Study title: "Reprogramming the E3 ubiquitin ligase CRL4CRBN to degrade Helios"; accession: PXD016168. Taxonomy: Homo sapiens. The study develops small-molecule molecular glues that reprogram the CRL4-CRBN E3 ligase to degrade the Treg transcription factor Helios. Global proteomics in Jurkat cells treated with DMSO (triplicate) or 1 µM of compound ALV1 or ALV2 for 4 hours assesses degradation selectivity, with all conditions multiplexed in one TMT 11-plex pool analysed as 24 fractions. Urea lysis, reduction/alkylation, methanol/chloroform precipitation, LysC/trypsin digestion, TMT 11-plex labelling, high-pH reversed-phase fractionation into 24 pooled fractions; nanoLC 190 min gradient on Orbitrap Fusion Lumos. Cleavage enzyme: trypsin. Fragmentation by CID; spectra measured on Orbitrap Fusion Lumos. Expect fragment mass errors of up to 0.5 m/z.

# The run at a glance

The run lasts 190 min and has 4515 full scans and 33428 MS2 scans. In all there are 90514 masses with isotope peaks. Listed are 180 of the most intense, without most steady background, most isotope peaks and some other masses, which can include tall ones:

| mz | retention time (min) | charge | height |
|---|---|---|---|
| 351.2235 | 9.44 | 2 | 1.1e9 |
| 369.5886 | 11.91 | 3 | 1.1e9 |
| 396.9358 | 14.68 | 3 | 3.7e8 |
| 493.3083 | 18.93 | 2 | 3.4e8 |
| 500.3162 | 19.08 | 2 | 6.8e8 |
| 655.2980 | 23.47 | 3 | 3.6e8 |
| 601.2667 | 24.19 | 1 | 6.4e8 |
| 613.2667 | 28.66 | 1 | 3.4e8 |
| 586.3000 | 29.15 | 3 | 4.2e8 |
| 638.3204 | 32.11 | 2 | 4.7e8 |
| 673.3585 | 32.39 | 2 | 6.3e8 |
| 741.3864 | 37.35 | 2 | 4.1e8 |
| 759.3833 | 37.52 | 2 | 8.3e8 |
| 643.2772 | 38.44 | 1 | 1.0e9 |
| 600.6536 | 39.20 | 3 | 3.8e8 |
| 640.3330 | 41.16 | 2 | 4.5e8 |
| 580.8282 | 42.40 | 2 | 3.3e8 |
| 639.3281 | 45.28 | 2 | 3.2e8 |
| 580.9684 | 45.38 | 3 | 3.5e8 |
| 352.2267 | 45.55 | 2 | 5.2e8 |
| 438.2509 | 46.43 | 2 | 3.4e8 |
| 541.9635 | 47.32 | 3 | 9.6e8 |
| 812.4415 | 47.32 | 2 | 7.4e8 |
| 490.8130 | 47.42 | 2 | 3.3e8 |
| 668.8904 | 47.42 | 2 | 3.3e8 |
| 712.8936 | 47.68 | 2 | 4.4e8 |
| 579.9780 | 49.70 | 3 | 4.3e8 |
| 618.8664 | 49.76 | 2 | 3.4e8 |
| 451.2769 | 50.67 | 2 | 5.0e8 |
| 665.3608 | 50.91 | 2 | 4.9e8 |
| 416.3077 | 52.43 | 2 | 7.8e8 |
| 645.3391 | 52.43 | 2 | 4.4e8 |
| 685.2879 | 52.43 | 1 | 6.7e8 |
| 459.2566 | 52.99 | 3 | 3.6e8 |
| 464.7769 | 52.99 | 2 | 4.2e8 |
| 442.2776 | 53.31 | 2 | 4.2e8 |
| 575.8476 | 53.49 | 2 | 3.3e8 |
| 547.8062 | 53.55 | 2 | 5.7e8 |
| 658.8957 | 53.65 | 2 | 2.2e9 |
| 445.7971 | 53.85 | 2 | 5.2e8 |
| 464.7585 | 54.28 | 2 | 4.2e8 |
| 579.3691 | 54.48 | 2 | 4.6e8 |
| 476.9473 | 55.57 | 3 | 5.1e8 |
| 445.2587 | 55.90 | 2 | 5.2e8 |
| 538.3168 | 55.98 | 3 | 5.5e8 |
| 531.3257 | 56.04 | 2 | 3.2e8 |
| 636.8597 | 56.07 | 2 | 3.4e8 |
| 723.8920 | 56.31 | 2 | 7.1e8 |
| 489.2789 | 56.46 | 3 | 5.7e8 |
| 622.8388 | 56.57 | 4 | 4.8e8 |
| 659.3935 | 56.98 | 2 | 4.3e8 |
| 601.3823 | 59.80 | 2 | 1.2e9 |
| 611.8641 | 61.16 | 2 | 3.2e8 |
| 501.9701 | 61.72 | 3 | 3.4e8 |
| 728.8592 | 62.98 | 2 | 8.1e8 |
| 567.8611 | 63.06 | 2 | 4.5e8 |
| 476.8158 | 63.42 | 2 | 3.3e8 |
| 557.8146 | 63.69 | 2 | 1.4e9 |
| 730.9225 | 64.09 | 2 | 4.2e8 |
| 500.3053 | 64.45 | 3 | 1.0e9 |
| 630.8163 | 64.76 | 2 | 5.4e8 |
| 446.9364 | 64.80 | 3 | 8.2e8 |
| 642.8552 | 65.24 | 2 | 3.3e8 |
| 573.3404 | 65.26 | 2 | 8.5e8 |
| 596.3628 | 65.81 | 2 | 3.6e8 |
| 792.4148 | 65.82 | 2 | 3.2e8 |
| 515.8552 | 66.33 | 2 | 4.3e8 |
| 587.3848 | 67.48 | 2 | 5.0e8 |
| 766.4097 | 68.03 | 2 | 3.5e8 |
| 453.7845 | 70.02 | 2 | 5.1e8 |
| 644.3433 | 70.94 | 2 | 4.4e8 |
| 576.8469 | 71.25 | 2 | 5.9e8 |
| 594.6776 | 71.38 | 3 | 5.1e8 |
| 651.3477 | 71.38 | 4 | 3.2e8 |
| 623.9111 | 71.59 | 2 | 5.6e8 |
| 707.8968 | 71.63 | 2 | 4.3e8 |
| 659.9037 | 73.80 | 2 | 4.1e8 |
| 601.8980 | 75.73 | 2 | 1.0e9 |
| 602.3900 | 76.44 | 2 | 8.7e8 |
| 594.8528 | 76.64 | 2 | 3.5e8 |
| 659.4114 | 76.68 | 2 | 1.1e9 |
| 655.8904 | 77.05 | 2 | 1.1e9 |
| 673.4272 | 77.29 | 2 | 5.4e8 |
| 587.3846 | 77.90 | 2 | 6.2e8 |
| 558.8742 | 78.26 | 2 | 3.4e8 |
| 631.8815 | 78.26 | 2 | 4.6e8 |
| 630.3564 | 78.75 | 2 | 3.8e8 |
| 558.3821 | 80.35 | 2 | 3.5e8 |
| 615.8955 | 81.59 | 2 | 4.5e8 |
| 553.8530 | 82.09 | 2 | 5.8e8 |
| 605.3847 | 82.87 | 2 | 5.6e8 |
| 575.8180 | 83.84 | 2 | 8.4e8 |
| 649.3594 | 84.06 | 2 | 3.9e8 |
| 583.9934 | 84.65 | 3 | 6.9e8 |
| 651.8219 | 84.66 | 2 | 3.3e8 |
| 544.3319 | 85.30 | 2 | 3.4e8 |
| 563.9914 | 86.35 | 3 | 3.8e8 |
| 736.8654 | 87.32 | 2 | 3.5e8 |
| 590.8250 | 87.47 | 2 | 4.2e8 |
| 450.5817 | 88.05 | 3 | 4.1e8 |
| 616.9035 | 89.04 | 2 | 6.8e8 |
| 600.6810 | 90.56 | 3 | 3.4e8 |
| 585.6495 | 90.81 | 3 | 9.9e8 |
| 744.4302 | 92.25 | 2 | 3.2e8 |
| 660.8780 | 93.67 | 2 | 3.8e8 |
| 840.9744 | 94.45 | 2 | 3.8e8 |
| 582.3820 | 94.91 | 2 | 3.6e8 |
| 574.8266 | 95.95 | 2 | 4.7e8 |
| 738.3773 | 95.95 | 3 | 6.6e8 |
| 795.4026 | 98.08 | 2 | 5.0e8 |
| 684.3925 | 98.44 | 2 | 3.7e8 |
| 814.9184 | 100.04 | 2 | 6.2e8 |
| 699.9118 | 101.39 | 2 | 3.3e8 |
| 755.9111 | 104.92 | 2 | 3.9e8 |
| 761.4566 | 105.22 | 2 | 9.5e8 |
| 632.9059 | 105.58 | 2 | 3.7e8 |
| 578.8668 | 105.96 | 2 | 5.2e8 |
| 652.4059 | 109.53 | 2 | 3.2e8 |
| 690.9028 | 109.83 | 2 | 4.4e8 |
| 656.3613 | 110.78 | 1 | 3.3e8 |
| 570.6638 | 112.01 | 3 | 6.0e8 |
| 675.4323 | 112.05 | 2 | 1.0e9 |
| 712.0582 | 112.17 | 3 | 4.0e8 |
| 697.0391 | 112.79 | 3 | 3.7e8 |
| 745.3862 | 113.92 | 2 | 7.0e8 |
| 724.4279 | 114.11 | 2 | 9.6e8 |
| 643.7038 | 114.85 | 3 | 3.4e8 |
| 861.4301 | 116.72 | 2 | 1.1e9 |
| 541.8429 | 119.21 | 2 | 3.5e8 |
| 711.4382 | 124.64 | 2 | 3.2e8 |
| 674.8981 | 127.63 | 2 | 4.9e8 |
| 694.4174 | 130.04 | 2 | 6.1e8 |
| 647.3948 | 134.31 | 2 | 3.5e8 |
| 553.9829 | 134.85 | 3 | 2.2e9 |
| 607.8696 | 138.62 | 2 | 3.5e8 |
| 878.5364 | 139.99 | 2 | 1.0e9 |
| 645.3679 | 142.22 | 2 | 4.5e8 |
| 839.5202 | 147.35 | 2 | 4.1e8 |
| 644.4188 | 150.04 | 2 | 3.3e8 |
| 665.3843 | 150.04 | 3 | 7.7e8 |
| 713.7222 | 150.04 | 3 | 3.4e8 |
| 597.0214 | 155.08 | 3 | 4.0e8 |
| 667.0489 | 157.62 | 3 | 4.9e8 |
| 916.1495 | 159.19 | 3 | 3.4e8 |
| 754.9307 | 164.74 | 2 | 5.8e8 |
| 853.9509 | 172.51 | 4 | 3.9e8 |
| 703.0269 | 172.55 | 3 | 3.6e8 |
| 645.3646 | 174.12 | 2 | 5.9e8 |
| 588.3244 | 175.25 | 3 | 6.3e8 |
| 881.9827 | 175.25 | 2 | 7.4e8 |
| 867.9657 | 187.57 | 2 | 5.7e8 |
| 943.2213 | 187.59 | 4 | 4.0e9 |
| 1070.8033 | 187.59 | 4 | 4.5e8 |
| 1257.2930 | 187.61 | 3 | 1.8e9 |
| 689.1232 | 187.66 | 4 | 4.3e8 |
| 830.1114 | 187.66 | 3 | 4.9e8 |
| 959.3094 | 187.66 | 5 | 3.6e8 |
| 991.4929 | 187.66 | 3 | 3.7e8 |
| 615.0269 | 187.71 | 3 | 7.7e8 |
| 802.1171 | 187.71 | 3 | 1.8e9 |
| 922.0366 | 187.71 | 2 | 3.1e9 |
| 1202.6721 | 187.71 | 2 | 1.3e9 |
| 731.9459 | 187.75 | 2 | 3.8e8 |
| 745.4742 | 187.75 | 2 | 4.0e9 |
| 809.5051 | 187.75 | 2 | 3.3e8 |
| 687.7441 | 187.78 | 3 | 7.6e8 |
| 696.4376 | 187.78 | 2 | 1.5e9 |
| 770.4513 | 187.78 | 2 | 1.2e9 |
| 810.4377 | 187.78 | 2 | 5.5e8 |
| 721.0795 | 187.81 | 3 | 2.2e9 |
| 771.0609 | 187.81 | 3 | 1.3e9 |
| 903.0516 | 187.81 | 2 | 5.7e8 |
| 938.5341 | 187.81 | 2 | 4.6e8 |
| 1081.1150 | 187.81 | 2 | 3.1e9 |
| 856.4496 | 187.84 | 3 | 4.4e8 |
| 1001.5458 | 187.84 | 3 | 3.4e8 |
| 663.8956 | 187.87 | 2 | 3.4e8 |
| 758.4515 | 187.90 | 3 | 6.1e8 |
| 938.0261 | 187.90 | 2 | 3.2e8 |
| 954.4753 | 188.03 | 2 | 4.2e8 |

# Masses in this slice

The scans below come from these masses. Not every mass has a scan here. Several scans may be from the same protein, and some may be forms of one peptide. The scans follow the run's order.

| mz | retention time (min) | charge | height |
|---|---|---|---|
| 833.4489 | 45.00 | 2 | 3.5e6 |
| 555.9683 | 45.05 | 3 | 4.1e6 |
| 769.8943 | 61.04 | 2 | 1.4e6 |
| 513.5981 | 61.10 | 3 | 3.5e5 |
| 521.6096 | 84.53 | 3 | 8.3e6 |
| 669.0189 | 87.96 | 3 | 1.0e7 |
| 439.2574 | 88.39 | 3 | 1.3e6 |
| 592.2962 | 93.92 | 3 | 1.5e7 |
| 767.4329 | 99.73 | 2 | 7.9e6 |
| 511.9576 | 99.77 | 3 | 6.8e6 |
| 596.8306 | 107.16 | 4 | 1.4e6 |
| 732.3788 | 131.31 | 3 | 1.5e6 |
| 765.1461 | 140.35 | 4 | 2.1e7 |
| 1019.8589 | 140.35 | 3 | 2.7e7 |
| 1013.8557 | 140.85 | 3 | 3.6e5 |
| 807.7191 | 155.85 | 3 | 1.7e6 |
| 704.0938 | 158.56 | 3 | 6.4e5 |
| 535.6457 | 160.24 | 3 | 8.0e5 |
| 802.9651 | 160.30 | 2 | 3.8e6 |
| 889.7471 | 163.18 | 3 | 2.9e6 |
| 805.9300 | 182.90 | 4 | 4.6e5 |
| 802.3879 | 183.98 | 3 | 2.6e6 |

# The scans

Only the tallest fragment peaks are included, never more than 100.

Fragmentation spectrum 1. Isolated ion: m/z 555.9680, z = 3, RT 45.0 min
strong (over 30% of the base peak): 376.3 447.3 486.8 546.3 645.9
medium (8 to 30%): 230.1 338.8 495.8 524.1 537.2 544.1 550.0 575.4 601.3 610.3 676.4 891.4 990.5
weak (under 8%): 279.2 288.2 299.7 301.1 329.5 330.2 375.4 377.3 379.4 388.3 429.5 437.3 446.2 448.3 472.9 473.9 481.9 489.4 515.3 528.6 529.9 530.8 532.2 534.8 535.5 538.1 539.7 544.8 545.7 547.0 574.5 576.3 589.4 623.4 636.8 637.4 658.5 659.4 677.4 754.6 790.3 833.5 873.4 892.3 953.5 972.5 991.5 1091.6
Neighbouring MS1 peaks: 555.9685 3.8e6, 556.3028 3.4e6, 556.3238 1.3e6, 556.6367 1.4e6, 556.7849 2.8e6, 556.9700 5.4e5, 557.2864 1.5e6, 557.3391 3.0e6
Top candidate: [TMT6plex]-GLDC[Carbamidomethyl]DTVTQAK[TMT6plex]
Conf.: firm, 99%
Alternative assignments: n/a
Fragment matches: y(3)²⁺ (288.2); y(4)²⁺ (338.8); y(1) (376.3); y(1) iso1 (377.3); y(5)²⁺ (388.3); b(6)-H2O²⁺ (437.3); b(6)²⁺ (446.2); y(2) (447.3); y(2) iso1 (448.3); b(7)-H2O²⁺ (486.8); b(7)²⁺ (495.8); b(8)-H2O²⁺ (537.2); b(8)²⁺ (546.3); parent-H2O³⁺ (550.0); y(3) (575.4); b(9)-H2O²⁺ (601.3); b(9)²⁺ (610.3); b(10)-H2O²⁺ (636.8); b(10)²⁺ (645.9); y(4)-H2O (658.5); y(4)-NH3 (659.4); y(4) (676.4); y(4) iso1 (677.4); b(5) (790.3); b(6)-H2O (873.4); b(6) (891.4); b(6) iso1 (892.3); b(7) (990.5); b(8) (1091.6)

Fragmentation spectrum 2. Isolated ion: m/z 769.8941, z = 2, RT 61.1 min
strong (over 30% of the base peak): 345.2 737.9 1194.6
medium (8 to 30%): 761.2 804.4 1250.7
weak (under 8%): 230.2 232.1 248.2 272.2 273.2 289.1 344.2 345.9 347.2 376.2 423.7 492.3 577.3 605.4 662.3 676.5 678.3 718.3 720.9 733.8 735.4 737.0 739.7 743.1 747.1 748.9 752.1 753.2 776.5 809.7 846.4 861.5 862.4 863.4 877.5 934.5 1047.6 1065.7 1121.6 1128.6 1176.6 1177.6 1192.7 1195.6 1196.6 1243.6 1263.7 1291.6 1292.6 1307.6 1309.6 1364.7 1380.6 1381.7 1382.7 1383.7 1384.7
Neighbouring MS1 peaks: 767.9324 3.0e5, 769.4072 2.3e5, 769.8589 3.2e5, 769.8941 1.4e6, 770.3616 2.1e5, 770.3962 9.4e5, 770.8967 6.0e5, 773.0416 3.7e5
Top candidate: [TMT6plex]-N[Deamidated]FIAQGPYENR
Conf.: firm, 99%
Alternative assignments: n/a
Fragment matches: y(2) (289.1); b(1) (345.2); b(2) (492.3); b(3) (605.4); b(4) (676.5); y(6) (735.4); parent-H2O²⁺ (761.2); b(5) (804.4); b(6) (861.5); b(6) iso1 (862.4); y(7) (863.4); y(8) (934.5); y(9) (1047.6); b(8) (1121.6); y(10)-NH3 (1177.6); y(10) (1194.6); y(10) iso1 (1195.6); b(9) (1250.7); b(10) (1364.7)

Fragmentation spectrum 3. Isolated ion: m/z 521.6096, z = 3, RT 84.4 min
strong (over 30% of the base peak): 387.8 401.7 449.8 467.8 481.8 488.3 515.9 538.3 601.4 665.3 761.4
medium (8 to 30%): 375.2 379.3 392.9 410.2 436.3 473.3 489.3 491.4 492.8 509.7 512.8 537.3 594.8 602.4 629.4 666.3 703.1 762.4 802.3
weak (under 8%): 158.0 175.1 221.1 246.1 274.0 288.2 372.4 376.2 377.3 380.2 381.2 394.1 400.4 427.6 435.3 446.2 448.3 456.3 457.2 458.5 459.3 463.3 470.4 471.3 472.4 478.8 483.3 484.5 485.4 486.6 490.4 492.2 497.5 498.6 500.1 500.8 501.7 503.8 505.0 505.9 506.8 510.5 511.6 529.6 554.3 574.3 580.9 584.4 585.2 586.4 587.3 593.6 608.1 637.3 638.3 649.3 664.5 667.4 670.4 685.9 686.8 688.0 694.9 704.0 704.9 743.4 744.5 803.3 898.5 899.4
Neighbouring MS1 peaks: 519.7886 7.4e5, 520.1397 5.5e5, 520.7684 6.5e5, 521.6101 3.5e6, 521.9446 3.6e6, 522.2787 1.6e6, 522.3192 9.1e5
Top candidate: [TMT6plex]-FC[Carbamidomethyl]QHC[Carbamidomethyl]ILSLR
Conf.: firm, 99%
Alternative assignments: n/a
Fragment matches: y(1) (175.1); y(2) (288.2); y(3) (375.2); y(3) iso1 (376.2); y(6)²⁺ (381.2); b(4)²⁺ (401.7); y(7)²⁺ (449.8); b(5)²⁺ (481.8); y(4) (488.3); y(4) iso1 (489.3); parent-H2O³⁺ (515.9); b(2) (537.3); b(6)²⁺ (538.3); b(7)²⁺ (594.8); y(5) (601.4); y(5) iso1 (602.4); b(8)-H2O²⁺ (629.4); a(3) (637.3); b(8)²⁺ (638.3); b(3) (665.3); b(3) iso1 (666.3); b(9)²⁺ (694.9); y(6) (761.4); y(6) iso1 (762.4); b(4) (802.3); b(4) iso1 (803.3); y(7) (898.5); y(7) iso1 (899.4)

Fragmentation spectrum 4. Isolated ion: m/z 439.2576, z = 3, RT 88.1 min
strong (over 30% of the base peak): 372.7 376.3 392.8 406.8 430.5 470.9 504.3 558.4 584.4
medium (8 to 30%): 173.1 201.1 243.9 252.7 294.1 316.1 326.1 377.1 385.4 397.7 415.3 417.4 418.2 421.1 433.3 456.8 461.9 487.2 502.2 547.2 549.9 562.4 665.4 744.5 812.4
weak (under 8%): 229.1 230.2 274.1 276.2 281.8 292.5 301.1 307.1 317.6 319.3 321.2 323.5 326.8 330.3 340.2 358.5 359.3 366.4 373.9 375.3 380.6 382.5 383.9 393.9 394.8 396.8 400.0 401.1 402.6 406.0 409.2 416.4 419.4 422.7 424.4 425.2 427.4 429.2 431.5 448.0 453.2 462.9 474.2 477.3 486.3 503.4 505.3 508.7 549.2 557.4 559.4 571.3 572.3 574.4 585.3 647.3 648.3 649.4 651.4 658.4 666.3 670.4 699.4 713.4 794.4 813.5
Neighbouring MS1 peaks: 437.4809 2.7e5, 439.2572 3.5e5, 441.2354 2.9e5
Top candidate: SLVHDLFQK[TMT6plex]
Conf.: firm, 99%
Alternative assignments: n/a
Fragment matches: a(2) (173.1); b(2) (201.1); y(2)²⁺ (252.7); y(7)³⁺ (372.7); y(1) (376.3); y(1) iso1 (377.1); b(7)-H2O²⁺ (397.7); b(7)²⁺ (406.8); parent-H2O³⁺ (433.3); b(8)-H2O²⁺ (461.9); b(8)²⁺ (470.9); y(2)-NH3 (487.2); y(2) (504.3); y(2) iso1 (505.3); y(7)²⁺ (558.4); y(3) (651.4); b(6) (665.4); b(6) iso1 (666.3); b(7) (812.4); b(7) iso1 (813.5)

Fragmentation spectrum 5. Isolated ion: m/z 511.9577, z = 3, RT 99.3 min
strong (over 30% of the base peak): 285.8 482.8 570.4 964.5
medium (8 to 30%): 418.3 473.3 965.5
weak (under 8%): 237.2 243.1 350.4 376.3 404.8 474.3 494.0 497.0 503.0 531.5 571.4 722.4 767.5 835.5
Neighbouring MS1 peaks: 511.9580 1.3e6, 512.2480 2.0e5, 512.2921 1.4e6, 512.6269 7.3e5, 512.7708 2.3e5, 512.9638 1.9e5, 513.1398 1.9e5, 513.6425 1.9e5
Top candidate: [TMT6plex]-SFEELEPPK[TMT6plex]
Conf.: firm, 99%
Alternative assignments: n/a
Fragment matches: y(2)²⁺ (237.2); y(3)²⁺ (285.8); y(4)²⁺ (350.4); y(1) (376.3); b(5)²⁺ (418.3); y(2) (473.3); y(2) iso1 (474.3); b(6)²⁺ (482.8); y(3) (570.4); y(3) iso1 (571.4); b(4) (722.4); b(5) (835.5); b(6) (964.5); b(6) iso1 (965.5)

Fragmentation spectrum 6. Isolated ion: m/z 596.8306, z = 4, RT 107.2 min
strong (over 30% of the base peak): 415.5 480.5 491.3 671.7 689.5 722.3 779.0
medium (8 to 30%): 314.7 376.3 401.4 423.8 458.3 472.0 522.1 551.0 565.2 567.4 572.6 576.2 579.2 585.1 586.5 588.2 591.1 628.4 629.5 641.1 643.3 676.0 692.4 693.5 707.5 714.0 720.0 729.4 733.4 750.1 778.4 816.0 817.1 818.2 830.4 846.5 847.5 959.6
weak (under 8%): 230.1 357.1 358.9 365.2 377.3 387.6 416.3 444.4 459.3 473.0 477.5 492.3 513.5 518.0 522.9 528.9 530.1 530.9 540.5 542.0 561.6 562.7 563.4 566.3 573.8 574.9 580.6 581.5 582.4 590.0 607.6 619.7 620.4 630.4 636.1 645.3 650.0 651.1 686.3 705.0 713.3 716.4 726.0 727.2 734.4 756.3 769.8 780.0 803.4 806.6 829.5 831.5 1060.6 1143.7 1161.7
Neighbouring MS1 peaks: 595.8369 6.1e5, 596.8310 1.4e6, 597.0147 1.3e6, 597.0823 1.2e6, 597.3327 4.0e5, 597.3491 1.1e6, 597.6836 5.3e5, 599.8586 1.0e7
Top candidate: [TMT6plex]-IDSFHITGLPDNSEK[TMT6plex]PR
Conf.: firm, 99%
Alternative assignments: n/a
Fragment matches: b(5)²⁺ (415.5); b(2) (458.3); b(6)²⁺ (472.0); y(6)²⁺ (480.5); b(8)²⁺ (551.0); y(13)³⁺ (565.2); y(8)²⁺ (586.5); y(9)²⁺ or y(15)³⁺ (643.3); y(10)²⁺ (671.7); b(4) (692.4); y(11)²⁺ (722.3); y(12)²⁺ (778.4); b(5) (829.5); y(6) (959.6)

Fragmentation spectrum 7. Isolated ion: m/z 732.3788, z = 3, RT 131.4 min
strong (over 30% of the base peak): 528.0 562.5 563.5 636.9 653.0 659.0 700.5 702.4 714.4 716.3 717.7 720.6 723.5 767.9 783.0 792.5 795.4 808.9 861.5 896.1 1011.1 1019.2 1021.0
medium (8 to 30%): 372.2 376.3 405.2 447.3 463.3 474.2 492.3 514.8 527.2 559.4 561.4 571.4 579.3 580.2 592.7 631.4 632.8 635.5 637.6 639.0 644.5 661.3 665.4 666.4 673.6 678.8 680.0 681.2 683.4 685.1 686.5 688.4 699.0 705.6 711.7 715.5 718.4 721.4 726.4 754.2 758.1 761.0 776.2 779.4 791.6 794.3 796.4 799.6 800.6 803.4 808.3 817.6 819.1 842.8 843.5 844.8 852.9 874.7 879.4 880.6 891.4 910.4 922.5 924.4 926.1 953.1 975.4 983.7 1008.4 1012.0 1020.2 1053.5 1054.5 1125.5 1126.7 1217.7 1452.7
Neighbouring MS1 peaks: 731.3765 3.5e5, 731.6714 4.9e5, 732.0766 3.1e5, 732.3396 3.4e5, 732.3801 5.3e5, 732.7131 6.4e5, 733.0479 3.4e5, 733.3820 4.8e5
Top candidate: [TMT6plex]-DEIRPLSFEFTPETER
Conf.: fair, 70%
Alternative assignments: n/a
Fragment matches: b(4)²⁺ (372.2); y(3) (405.2); b(2) (474.2); a(3) (559.4); y(5) (631.4); b(9)²⁺ (659.0); b(10)-H2O²⁺ (723.5); b(11)²⁺ (783.0); y(14)²⁺ (861.5); y(7) (879.4); b(13)²⁺ (896.1); y(15)²⁺ (926.1); y(8) (1008.4); b(15)²⁺ (1011.1); y(12) (1452.7)

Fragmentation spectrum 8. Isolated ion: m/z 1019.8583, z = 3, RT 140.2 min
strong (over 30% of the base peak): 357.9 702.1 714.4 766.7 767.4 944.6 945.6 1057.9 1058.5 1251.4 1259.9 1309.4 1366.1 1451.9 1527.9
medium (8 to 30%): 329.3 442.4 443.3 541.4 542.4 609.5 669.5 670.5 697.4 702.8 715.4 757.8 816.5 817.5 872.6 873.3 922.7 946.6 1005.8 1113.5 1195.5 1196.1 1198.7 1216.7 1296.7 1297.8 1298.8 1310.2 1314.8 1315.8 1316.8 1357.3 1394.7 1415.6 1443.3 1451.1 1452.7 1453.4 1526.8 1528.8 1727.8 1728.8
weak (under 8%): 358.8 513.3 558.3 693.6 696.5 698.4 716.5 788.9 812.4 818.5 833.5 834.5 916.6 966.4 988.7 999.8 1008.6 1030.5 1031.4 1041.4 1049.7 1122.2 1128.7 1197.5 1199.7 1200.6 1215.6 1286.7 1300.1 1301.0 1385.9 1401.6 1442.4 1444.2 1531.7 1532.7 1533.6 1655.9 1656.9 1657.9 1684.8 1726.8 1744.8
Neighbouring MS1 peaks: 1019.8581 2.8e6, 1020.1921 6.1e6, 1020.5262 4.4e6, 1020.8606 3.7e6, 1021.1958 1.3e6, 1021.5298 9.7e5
Top candidate: [TMT6plex]-VIVQFQPSSVPDEWGTTQDGQTRPR
Conf.: firm, 99%
Alternative assignments: n/a
Fragment matches: b(1) (329.3); y(6)²⁺ (357.9); b(2) (442.4); a(3) (513.3); b(3) (541.4); b(4) (669.5); b(4) iso1 (670.5); y(6)-H2O (696.5); y(6)-NH3 (697.4); y(6)-NH3 iso1 (698.4); y(12)²⁺ (702.1); y(6) (714.4); y(13)²⁺ (766.7); y(7)-NH3 (812.4); b(5) (816.5); y(15)²⁺ (872.6); a(6) (916.6); b(6) (944.6); y(19)²⁺ (1057.9); y(9) (1058.5); b(8) (1128.7); y(21)²⁺ (1195.5); b(9)-NH3 or y(11)-H2O (1198.7); b(9) (1215.6); y(11) (1216.7); b(10)-H2O (1296.7); b(10)-NH3 (1297.8); b(10)-NH3 iso1 (1298.8); b(10) (1314.8); b(22)²⁺ (1315.8); b(11)-NH3 (1394.7); b(24)²⁺ (1442.4); b(12) (1526.8); y(13) (1531.7); y(13) iso1 (1532.7); b(13) (1655.9); y(15)-NH3 (1726.8)

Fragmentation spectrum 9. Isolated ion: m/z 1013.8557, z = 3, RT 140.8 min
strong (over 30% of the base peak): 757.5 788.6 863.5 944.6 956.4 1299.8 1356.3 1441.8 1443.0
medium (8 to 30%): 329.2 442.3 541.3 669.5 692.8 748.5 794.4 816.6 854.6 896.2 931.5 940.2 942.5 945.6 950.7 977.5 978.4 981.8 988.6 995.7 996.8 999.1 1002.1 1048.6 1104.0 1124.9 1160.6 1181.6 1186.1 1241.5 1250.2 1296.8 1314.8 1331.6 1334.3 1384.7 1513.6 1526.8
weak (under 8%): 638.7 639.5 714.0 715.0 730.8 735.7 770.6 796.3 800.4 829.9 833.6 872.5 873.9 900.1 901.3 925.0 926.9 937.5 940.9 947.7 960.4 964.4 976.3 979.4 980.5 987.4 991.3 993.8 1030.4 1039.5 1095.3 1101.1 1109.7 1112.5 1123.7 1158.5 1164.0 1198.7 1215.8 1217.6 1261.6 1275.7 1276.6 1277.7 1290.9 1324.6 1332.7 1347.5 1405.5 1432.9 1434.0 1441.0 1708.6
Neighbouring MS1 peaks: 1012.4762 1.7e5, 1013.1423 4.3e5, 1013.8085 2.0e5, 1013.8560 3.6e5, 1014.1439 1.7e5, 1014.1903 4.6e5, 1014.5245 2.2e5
Top candidate: [TMT6plex]-VIVQFQPSSVPDEWGTTQD[Dehydrated]GQTRPR
Conf.: speculative, 30%
Alternative assignments: [TMT6plex]-VIVQFQPSSVPDEWGT[Dehydrated]TQDGQTRPR - speculative, 25%; [TMT6plex]-VIVQFQPSSVPDEWGTTQDGQT[Dehydrated]RPR - speculative, 20%; [TMT6plex]-VIVQFQPSSVPDEWGTT[Dehydrated]QDGQTRPR - speculative, 15%
The fragments leave the site open.
Fragment matches for the leading candidate: b(1) (329.2); b(2) (442.3); b(3) (541.3); b(4) (669.5); y(12)²⁺ (692.8); y(13)-H2O²⁺ (748.5); y(13)²⁺ (757.5); y(7)-NH3 (794.4); b(5) (816.6); y(15)-H2O²⁺ (854.6); y(15)²⁺ (863.5); b(6) (944.6); b(6) iso1 (945.6); y(17)²⁺ (956.4); y(19)-H2O²⁺ (1039.5); y(19)²⁺ (1048.6); y(20)-NH3²⁺ or y(20)-H2O²⁺ (1104.0); y(20)²⁺ (1112.5); y(11)-NH3 (1181.6); y(21)²⁺ (1186.1); b(9) (1215.8); y(22)²⁺ (1250.2); b(10)-H2O (1296.8); y(23)²⁺ (1299.8); b(10) (1314.8); y(24)²⁺ (1356.3); y(12) (1384.7); y(13) (1513.6); b(12) (1526.8)

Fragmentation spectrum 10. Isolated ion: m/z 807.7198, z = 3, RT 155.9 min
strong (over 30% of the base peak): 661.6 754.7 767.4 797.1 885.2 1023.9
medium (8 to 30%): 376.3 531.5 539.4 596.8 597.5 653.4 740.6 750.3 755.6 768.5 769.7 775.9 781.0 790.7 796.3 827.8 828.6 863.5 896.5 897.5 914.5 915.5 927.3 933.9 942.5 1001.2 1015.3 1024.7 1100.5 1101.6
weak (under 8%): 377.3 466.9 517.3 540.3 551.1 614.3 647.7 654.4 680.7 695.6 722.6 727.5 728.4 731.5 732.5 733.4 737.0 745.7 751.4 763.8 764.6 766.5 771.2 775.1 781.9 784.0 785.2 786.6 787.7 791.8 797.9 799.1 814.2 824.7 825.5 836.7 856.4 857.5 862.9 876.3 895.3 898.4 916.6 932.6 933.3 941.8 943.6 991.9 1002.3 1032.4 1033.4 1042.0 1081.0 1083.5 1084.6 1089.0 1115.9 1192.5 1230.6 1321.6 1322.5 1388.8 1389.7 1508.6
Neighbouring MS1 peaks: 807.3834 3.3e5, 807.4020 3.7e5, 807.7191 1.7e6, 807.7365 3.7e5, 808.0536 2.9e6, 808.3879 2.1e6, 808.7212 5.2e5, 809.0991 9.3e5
Top candidate: [TMT6plex]-FHM[Oxidation]AAEEMEWFNNYK[TMT6plex]
Conf.: good, 90%
Alternative assignments: [TMT6plex]-FHMAAEEM[Oxidation]EWFNNYK[TMT6plex] - speculative, 5%
The fragments leave the site open.
Fragment matches for the leading candidate: y(1) (376.3); b(7)²⁺ (531.5); y(2) (539.4); y(2) iso1 (540.3); b(8)²⁺ (596.8); y(3) (653.4); y(3) iso1 (654.4); b(9)²⁺ (661.6); b(4) (732.5); b(4) iso1 (733.4); b(10)²⁺ (754.7); y(4) (767.4); y(4) iso1 (768.5); b(11)²⁺ (827.8); b(12)²⁺ (885.2); y(5)-H2O (896.5); y(5)-NH3 (897.5); y(5)-NH3 iso1 (898.4); y(5) (914.5); y(5) iso1 (915.5); b(6) (932.6); b(14)²⁺ (1023.9); y(6) (1100.5); b(8) (1192.5); b(9) (1321.6); b(9) iso1 (1322.5)

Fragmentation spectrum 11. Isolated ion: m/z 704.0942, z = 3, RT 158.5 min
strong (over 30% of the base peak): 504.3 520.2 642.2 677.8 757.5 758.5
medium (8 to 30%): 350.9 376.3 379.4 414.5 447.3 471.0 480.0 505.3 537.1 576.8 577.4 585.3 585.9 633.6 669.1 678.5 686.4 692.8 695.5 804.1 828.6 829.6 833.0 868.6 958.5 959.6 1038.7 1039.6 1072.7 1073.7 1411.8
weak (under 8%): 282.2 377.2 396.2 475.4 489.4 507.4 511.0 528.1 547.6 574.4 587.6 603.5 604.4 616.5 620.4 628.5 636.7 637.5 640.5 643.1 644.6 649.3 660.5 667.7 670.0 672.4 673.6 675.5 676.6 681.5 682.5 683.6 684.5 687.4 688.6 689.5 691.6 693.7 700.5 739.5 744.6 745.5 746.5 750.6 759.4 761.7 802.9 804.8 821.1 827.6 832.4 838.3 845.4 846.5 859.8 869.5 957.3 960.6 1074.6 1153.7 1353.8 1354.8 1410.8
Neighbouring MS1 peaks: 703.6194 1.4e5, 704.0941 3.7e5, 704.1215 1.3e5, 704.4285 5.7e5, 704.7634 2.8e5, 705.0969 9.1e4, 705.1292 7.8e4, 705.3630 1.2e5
Top candidate: [TMT6plex]-TVSVQTLNPLAGPVGAK[TMT6plex]
Conf.: firm, 99%
Alternative assignments: n/a
Fragment matches: y(5)²⁺ (350.9); y(1) (376.3); y(1) iso1 (377.2); y(6)²⁺ (379.4); y(2) (447.3); b(7)²⁺ (480.0); a(3) (489.4); y(3) (504.3); y(3) iso1 (505.3); y(9)²⁺ (520.2); b(8)²⁺ (537.1); b(9)²⁺ (585.3); y(4) (603.5); b(4) (616.5); y(11)²⁺ (633.6); b(10)²⁺ (642.2); b(11)²⁺ (677.8); y(5)-H2O (682.5); y(5) (700.5); b(5) (744.6); y(6) (757.5); y(6) iso1 (758.5); b(14)²⁺ (804.1); b(6)-H2O (827.6); y(7) (828.6); y(7) iso1 (829.6); b(7) (958.5); b(7) iso1 (959.6); y(9) (1038.7); b(8) (1072.7); b(11) (1353.8); b(11) iso1 (1354.8); b(12) (1410.8)

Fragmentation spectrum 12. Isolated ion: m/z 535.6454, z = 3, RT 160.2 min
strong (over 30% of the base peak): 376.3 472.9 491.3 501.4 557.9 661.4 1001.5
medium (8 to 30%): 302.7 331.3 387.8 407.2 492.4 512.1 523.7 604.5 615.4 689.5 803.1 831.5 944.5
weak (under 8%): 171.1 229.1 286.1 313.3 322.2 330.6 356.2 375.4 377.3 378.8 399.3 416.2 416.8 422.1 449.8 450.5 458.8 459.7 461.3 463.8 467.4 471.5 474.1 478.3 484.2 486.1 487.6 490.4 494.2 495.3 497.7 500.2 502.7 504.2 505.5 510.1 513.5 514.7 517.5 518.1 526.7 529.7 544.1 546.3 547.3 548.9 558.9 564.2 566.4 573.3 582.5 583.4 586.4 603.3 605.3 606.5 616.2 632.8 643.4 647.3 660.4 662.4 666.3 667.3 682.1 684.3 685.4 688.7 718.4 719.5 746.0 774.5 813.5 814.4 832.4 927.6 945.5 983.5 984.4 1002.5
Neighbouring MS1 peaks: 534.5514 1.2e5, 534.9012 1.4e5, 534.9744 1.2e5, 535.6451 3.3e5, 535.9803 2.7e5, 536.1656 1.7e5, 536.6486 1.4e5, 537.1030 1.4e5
Top candidate: QNIGVATFIGLDK[TMT6plex]
Conf.: firm, 99%
Alternative assignments: n/a
Fragment matches: y(3)²⁺ (302.7); y(4)²⁺ (331.3); y(1) (376.3); y(1) iso1 (377.3); y(5)²⁺ (387.8); b(8)-H2O²⁺ (407.2); y(6)²⁺ (461.3); b(9)²⁺ (472.9); y(2) (491.3); y(2) iso1 (492.4); b(5)-NH3 (495.3); b(10)²⁺ (501.4); y(7)²⁺ (512.1); y(8)²⁺ (547.3); b(11)²⁺ (557.9); b(6) (583.4); y(3) (604.5); y(3) iso1 (605.3); b(12)²⁺ (615.4); y(4)-H2O (643.4); y(4) (661.4); y(4) iso1 (662.4); b(7) (684.3); b(7) iso1 (685.4); y(5) (774.5); b(8)-H2O (813.5); b(8)-NH3 (814.4); b(8) (831.5); b(8) iso1 (832.4); b(9) (944.5); b(9) iso1 (945.5); b(10) (1001.5); b(10) iso1 (1002.5)

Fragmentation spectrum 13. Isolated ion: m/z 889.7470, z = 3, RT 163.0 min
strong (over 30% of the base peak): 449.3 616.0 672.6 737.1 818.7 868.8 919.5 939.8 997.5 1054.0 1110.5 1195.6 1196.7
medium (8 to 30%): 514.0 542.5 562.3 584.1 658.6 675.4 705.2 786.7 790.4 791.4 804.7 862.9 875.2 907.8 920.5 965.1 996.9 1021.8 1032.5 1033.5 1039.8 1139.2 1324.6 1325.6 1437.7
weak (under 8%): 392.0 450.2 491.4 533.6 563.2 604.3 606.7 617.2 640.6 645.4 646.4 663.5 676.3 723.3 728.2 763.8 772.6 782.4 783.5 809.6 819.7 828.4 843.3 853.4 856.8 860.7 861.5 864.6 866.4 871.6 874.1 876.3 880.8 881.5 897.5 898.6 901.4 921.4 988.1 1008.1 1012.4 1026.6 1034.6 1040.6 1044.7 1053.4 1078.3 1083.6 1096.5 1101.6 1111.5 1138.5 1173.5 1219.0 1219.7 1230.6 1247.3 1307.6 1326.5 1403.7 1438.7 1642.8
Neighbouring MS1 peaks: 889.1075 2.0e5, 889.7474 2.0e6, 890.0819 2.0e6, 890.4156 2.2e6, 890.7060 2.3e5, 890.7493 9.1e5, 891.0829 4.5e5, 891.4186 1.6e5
Top candidate: [TMT6plex]-GQTEHDEGM[Oxidation]LEYLEDIIGC[Carbamidomethyl]GR
Conf.: firm, 99%
Alternative assignments: n/a
Fragment matches: y(4) (449.3); y(4) iso1 (450.2); b(7)²⁺ (514.0); b(8)²⁺ (542.5); y(5) (562.3); y(5) iso1 (563.2); b(9)²⁺ (616.0); b(4) (645.4); b(4) iso1 (646.4); b(10)²⁺ (672.6); y(6) (675.4); y(6) iso1 (676.3); b(11)²⁺ (737.1); b(5) (782.4); y(7) (790.4); y(7) iso1 (791.4); b(12)²⁺ (818.7); b(13)²⁺ (875.2); b(6) (897.5); y(8) (919.5); y(8) iso1 (920.5); b(14)²⁺ (939.8); b(15)²⁺ (996.9); b(7) (1026.6); y(9) (1032.5); y(9) iso1 (1033.5); b(8) (1083.6); b(17)²⁺ (1110.5); y(10) (1195.6); b(9) (1230.6); y(11)-NH3 (1307.6); y(11) (1324.6); b(10)-H2O (1325.6); b(10)-H2O iso1 (1326.5); y(12) (1437.7); y(12) iso1 (1438.7)

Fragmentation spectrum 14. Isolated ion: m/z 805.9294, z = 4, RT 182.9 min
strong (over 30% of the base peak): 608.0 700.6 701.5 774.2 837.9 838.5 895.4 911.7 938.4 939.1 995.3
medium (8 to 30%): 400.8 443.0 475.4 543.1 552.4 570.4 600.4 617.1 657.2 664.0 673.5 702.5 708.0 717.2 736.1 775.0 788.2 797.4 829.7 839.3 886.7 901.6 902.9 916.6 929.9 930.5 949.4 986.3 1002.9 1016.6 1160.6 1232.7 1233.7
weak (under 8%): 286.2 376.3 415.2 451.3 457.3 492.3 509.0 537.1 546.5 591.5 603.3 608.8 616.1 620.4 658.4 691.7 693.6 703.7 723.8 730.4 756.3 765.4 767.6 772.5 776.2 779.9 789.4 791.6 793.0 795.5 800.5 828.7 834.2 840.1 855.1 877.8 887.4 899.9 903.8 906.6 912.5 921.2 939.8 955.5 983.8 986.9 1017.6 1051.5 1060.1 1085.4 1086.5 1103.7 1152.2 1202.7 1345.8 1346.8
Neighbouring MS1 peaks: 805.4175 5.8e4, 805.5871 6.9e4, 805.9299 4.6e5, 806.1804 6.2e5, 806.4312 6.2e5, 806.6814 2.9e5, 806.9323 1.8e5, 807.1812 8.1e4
Top candidate: [TMT6plex]-VQLMVTDSELSNQFSIDTVGSHGAVK[TMT6plex]
Conf.: firm, 99%
Alternative assignments: n/a
Fragment matches: y(1) (376.3); y(7)²⁺ (443.0); b(2) (457.3); y(2) (475.4); y(9)²⁺ (543.1); y(3) (546.5); b(3)-H2O or b(8)²⁺ (552.4); b(3) (570.4); y(10)²⁺ (600.4); y(11)²⁺ (657.2); y(17)³⁺ (664.0); a(4) or b(10)²⁺ (673.5); y(12)²⁺ (700.6); b(11)²⁺ (717.2); y(19)³⁺ (736.1); y(13)²⁺ (774.2); b(5) (800.5); b(13)²⁺ or y(14)²⁺ (837.9); y(15)²⁺ (895.4); b(6) (901.6); b(14)²⁺ (911.7); y(16)²⁺ (938.4); y(17)²⁺ (995.3); b(7) (1016.6); b(7) iso1 (1017.6); b(8) (1103.7); y(20)²⁺ (1160.6); b(9) (1232.7); b(9) iso1 (1233.7); b(10) (1345.8); b(10) iso1 (1346.8)

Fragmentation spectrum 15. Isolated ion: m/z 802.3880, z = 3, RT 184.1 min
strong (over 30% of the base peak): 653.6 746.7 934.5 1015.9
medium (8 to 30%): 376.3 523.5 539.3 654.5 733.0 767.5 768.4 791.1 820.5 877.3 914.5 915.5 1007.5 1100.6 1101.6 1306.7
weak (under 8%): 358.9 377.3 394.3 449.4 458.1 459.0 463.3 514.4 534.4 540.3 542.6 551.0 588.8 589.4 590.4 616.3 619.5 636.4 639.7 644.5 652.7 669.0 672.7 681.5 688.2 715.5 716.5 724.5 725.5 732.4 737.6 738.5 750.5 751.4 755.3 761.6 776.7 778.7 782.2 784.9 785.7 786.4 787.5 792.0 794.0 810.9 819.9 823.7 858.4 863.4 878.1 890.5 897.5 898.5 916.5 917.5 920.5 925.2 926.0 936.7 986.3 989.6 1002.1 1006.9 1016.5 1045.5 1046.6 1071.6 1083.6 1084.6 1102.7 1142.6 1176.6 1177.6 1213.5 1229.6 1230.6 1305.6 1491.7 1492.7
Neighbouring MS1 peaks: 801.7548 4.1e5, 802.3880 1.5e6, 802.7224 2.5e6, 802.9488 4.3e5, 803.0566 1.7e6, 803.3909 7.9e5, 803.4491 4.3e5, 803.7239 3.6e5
Against scan 10, the neutral mass is about 16.00 Da lighter. Recurring here: scan 10's y(1), y(2), y(4), y(5) and y(6). Shifted by that mass, divided by the ion's charge: that scan's b(4) to 716.5, b(7)²⁺ to 523.5, b(8) to 1176.6, b(8)²⁺ to 588.8, b(9) to 1305.6.
Top candidate: [TMT6plex]-FHMAAEEMEWFNNYK[TMT6plex]
Conf.: firm, 99%
Alternative assignments: n/a
Fragment matches: y(1) (376.3); b(2) (514.4); b(7)²⁺ (523.5); y(2) (539.3); y(2) iso1 (540.3); b(8)²⁺ (588.8); b(9)²⁺ (653.6); b(4) (716.5); b(10)²⁺ (746.7); y(4) (767.5); y(4) iso1 (768.4); b(5) (787.5); b(11)²⁺ (819.9); b(12)²⁺ (877.3); y(5)-NH3 (897.5); y(5) (914.5); y(5) iso1 (915.5); b(14)²⁺ (1015.9); b(7) (1045.5); b(7) iso1 (1046.6); y(6)-NH3 (1083.6); y(6) (1100.6); b(8) (1176.6); b(8) iso1 (1177.6); y(7) (1229.6); y(7) iso1 (1230.6); b(9) (1305.6); b(10) (1491.7)

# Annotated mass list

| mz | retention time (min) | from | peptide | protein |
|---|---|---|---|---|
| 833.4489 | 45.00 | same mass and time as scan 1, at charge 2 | [TMT6plex]-GLDC[Carbamidomethyl]DTVTQAK[TMT6plex] | PLXNA1 |
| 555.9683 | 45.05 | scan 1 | [TMT6plex]-GLDC[Carbamidomethyl]DTVTQAK[TMT6plex] | PLXNA1 |
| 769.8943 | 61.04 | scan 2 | [TMT6plex]-N[Deamidated]FIAQGPYENR | ATP6V1B2 |
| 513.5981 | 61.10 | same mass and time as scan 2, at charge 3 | [TMT6plex]-N[Deamidated]FIAQGPYENR | ATP6V1B2 |
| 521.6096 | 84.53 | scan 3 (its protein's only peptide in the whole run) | [TMT6plex]-FC[Carbamidomethyl]QHC[Carbamidomethyl]ILSLR | TRAF5 (rests on one peptide) |
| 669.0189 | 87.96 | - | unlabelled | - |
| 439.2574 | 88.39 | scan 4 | SLVHDLFQK[TMT6plex] | SMC4 |
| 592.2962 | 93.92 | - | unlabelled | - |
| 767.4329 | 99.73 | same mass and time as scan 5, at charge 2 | [TMT6plex]-SFEELEPPK[TMT6plex] | PHKB |
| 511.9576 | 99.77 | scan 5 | [TMT6plex]-SFEELEPPK[TMT6plex] | PHKB |
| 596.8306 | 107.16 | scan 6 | [TMT6plex]-IDSFHITGLPDNSEK[TMT6plex]PR | VPS13A |
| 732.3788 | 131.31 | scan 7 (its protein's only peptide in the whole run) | [TMT6plex]-DEIRPLSFEFTPETER (uncertain) | PPM1M, if the peptide is right (rests on one peptide) |
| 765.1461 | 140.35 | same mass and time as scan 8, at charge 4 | [TMT6plex]-VIVQFQPSSVPDEWGTTQDGQTRPR | SEC23IP |
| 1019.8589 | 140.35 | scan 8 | [TMT6plex]-VIVQFQPSSVPDEWGTTQDGQTRPR | SEC23IP |
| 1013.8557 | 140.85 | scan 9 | [TMT6plex]-VIVQFQPSSVPDEWGTTQD[Dehydrated]GQTRPR (site uncertain) | SEC23IP |
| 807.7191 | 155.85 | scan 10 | [TMT6plex]-FHM[Oxidation]AAEEMEWFNNYK[TMT6plex] (site uncertain) | GINS1 |
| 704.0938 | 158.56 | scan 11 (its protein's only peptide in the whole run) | [TMT6plex]-TVSVQTLNPLAGPVGAK[TMT6plex] | TAF4B (rests on one peptide) |
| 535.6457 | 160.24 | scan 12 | QNIGVATFIGLDK[TMT6plex] | SMC4 |
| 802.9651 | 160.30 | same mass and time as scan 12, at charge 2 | QNIGVATFIGLDK[TMT6plex] | SMC4 |
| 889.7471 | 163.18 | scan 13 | [TMT6plex]-GQTEHDEGM[Oxidation]LEYLEDIIGC[Carbamidomethyl]GR | SMC4 |
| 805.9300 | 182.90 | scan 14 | [TMT6plex]-VQLMVTDSELSNQFSIDTVGSHGAVK[TMT6plex] | VPS13A |
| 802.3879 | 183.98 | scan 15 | [TMT6plex]-FHMAAEEMEWFNNYK[TMT6plex] | GINS1 |

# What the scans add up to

- Scans 4, 12 and 13: 3 peptides of Structural maintenance of chromosomes protein 4 (SMC4, Q9NTJ3). These scans cover residues 242-262, 574-582 and 661-673 of its 1288 residues.
- Scans 6 and 14: 2 peptides of Intermembrane lipid transfer protein VPS13A (VPS13A, Q96RL7). These scans cover residues 537-553 and 2259-2284 of its 3174 residues.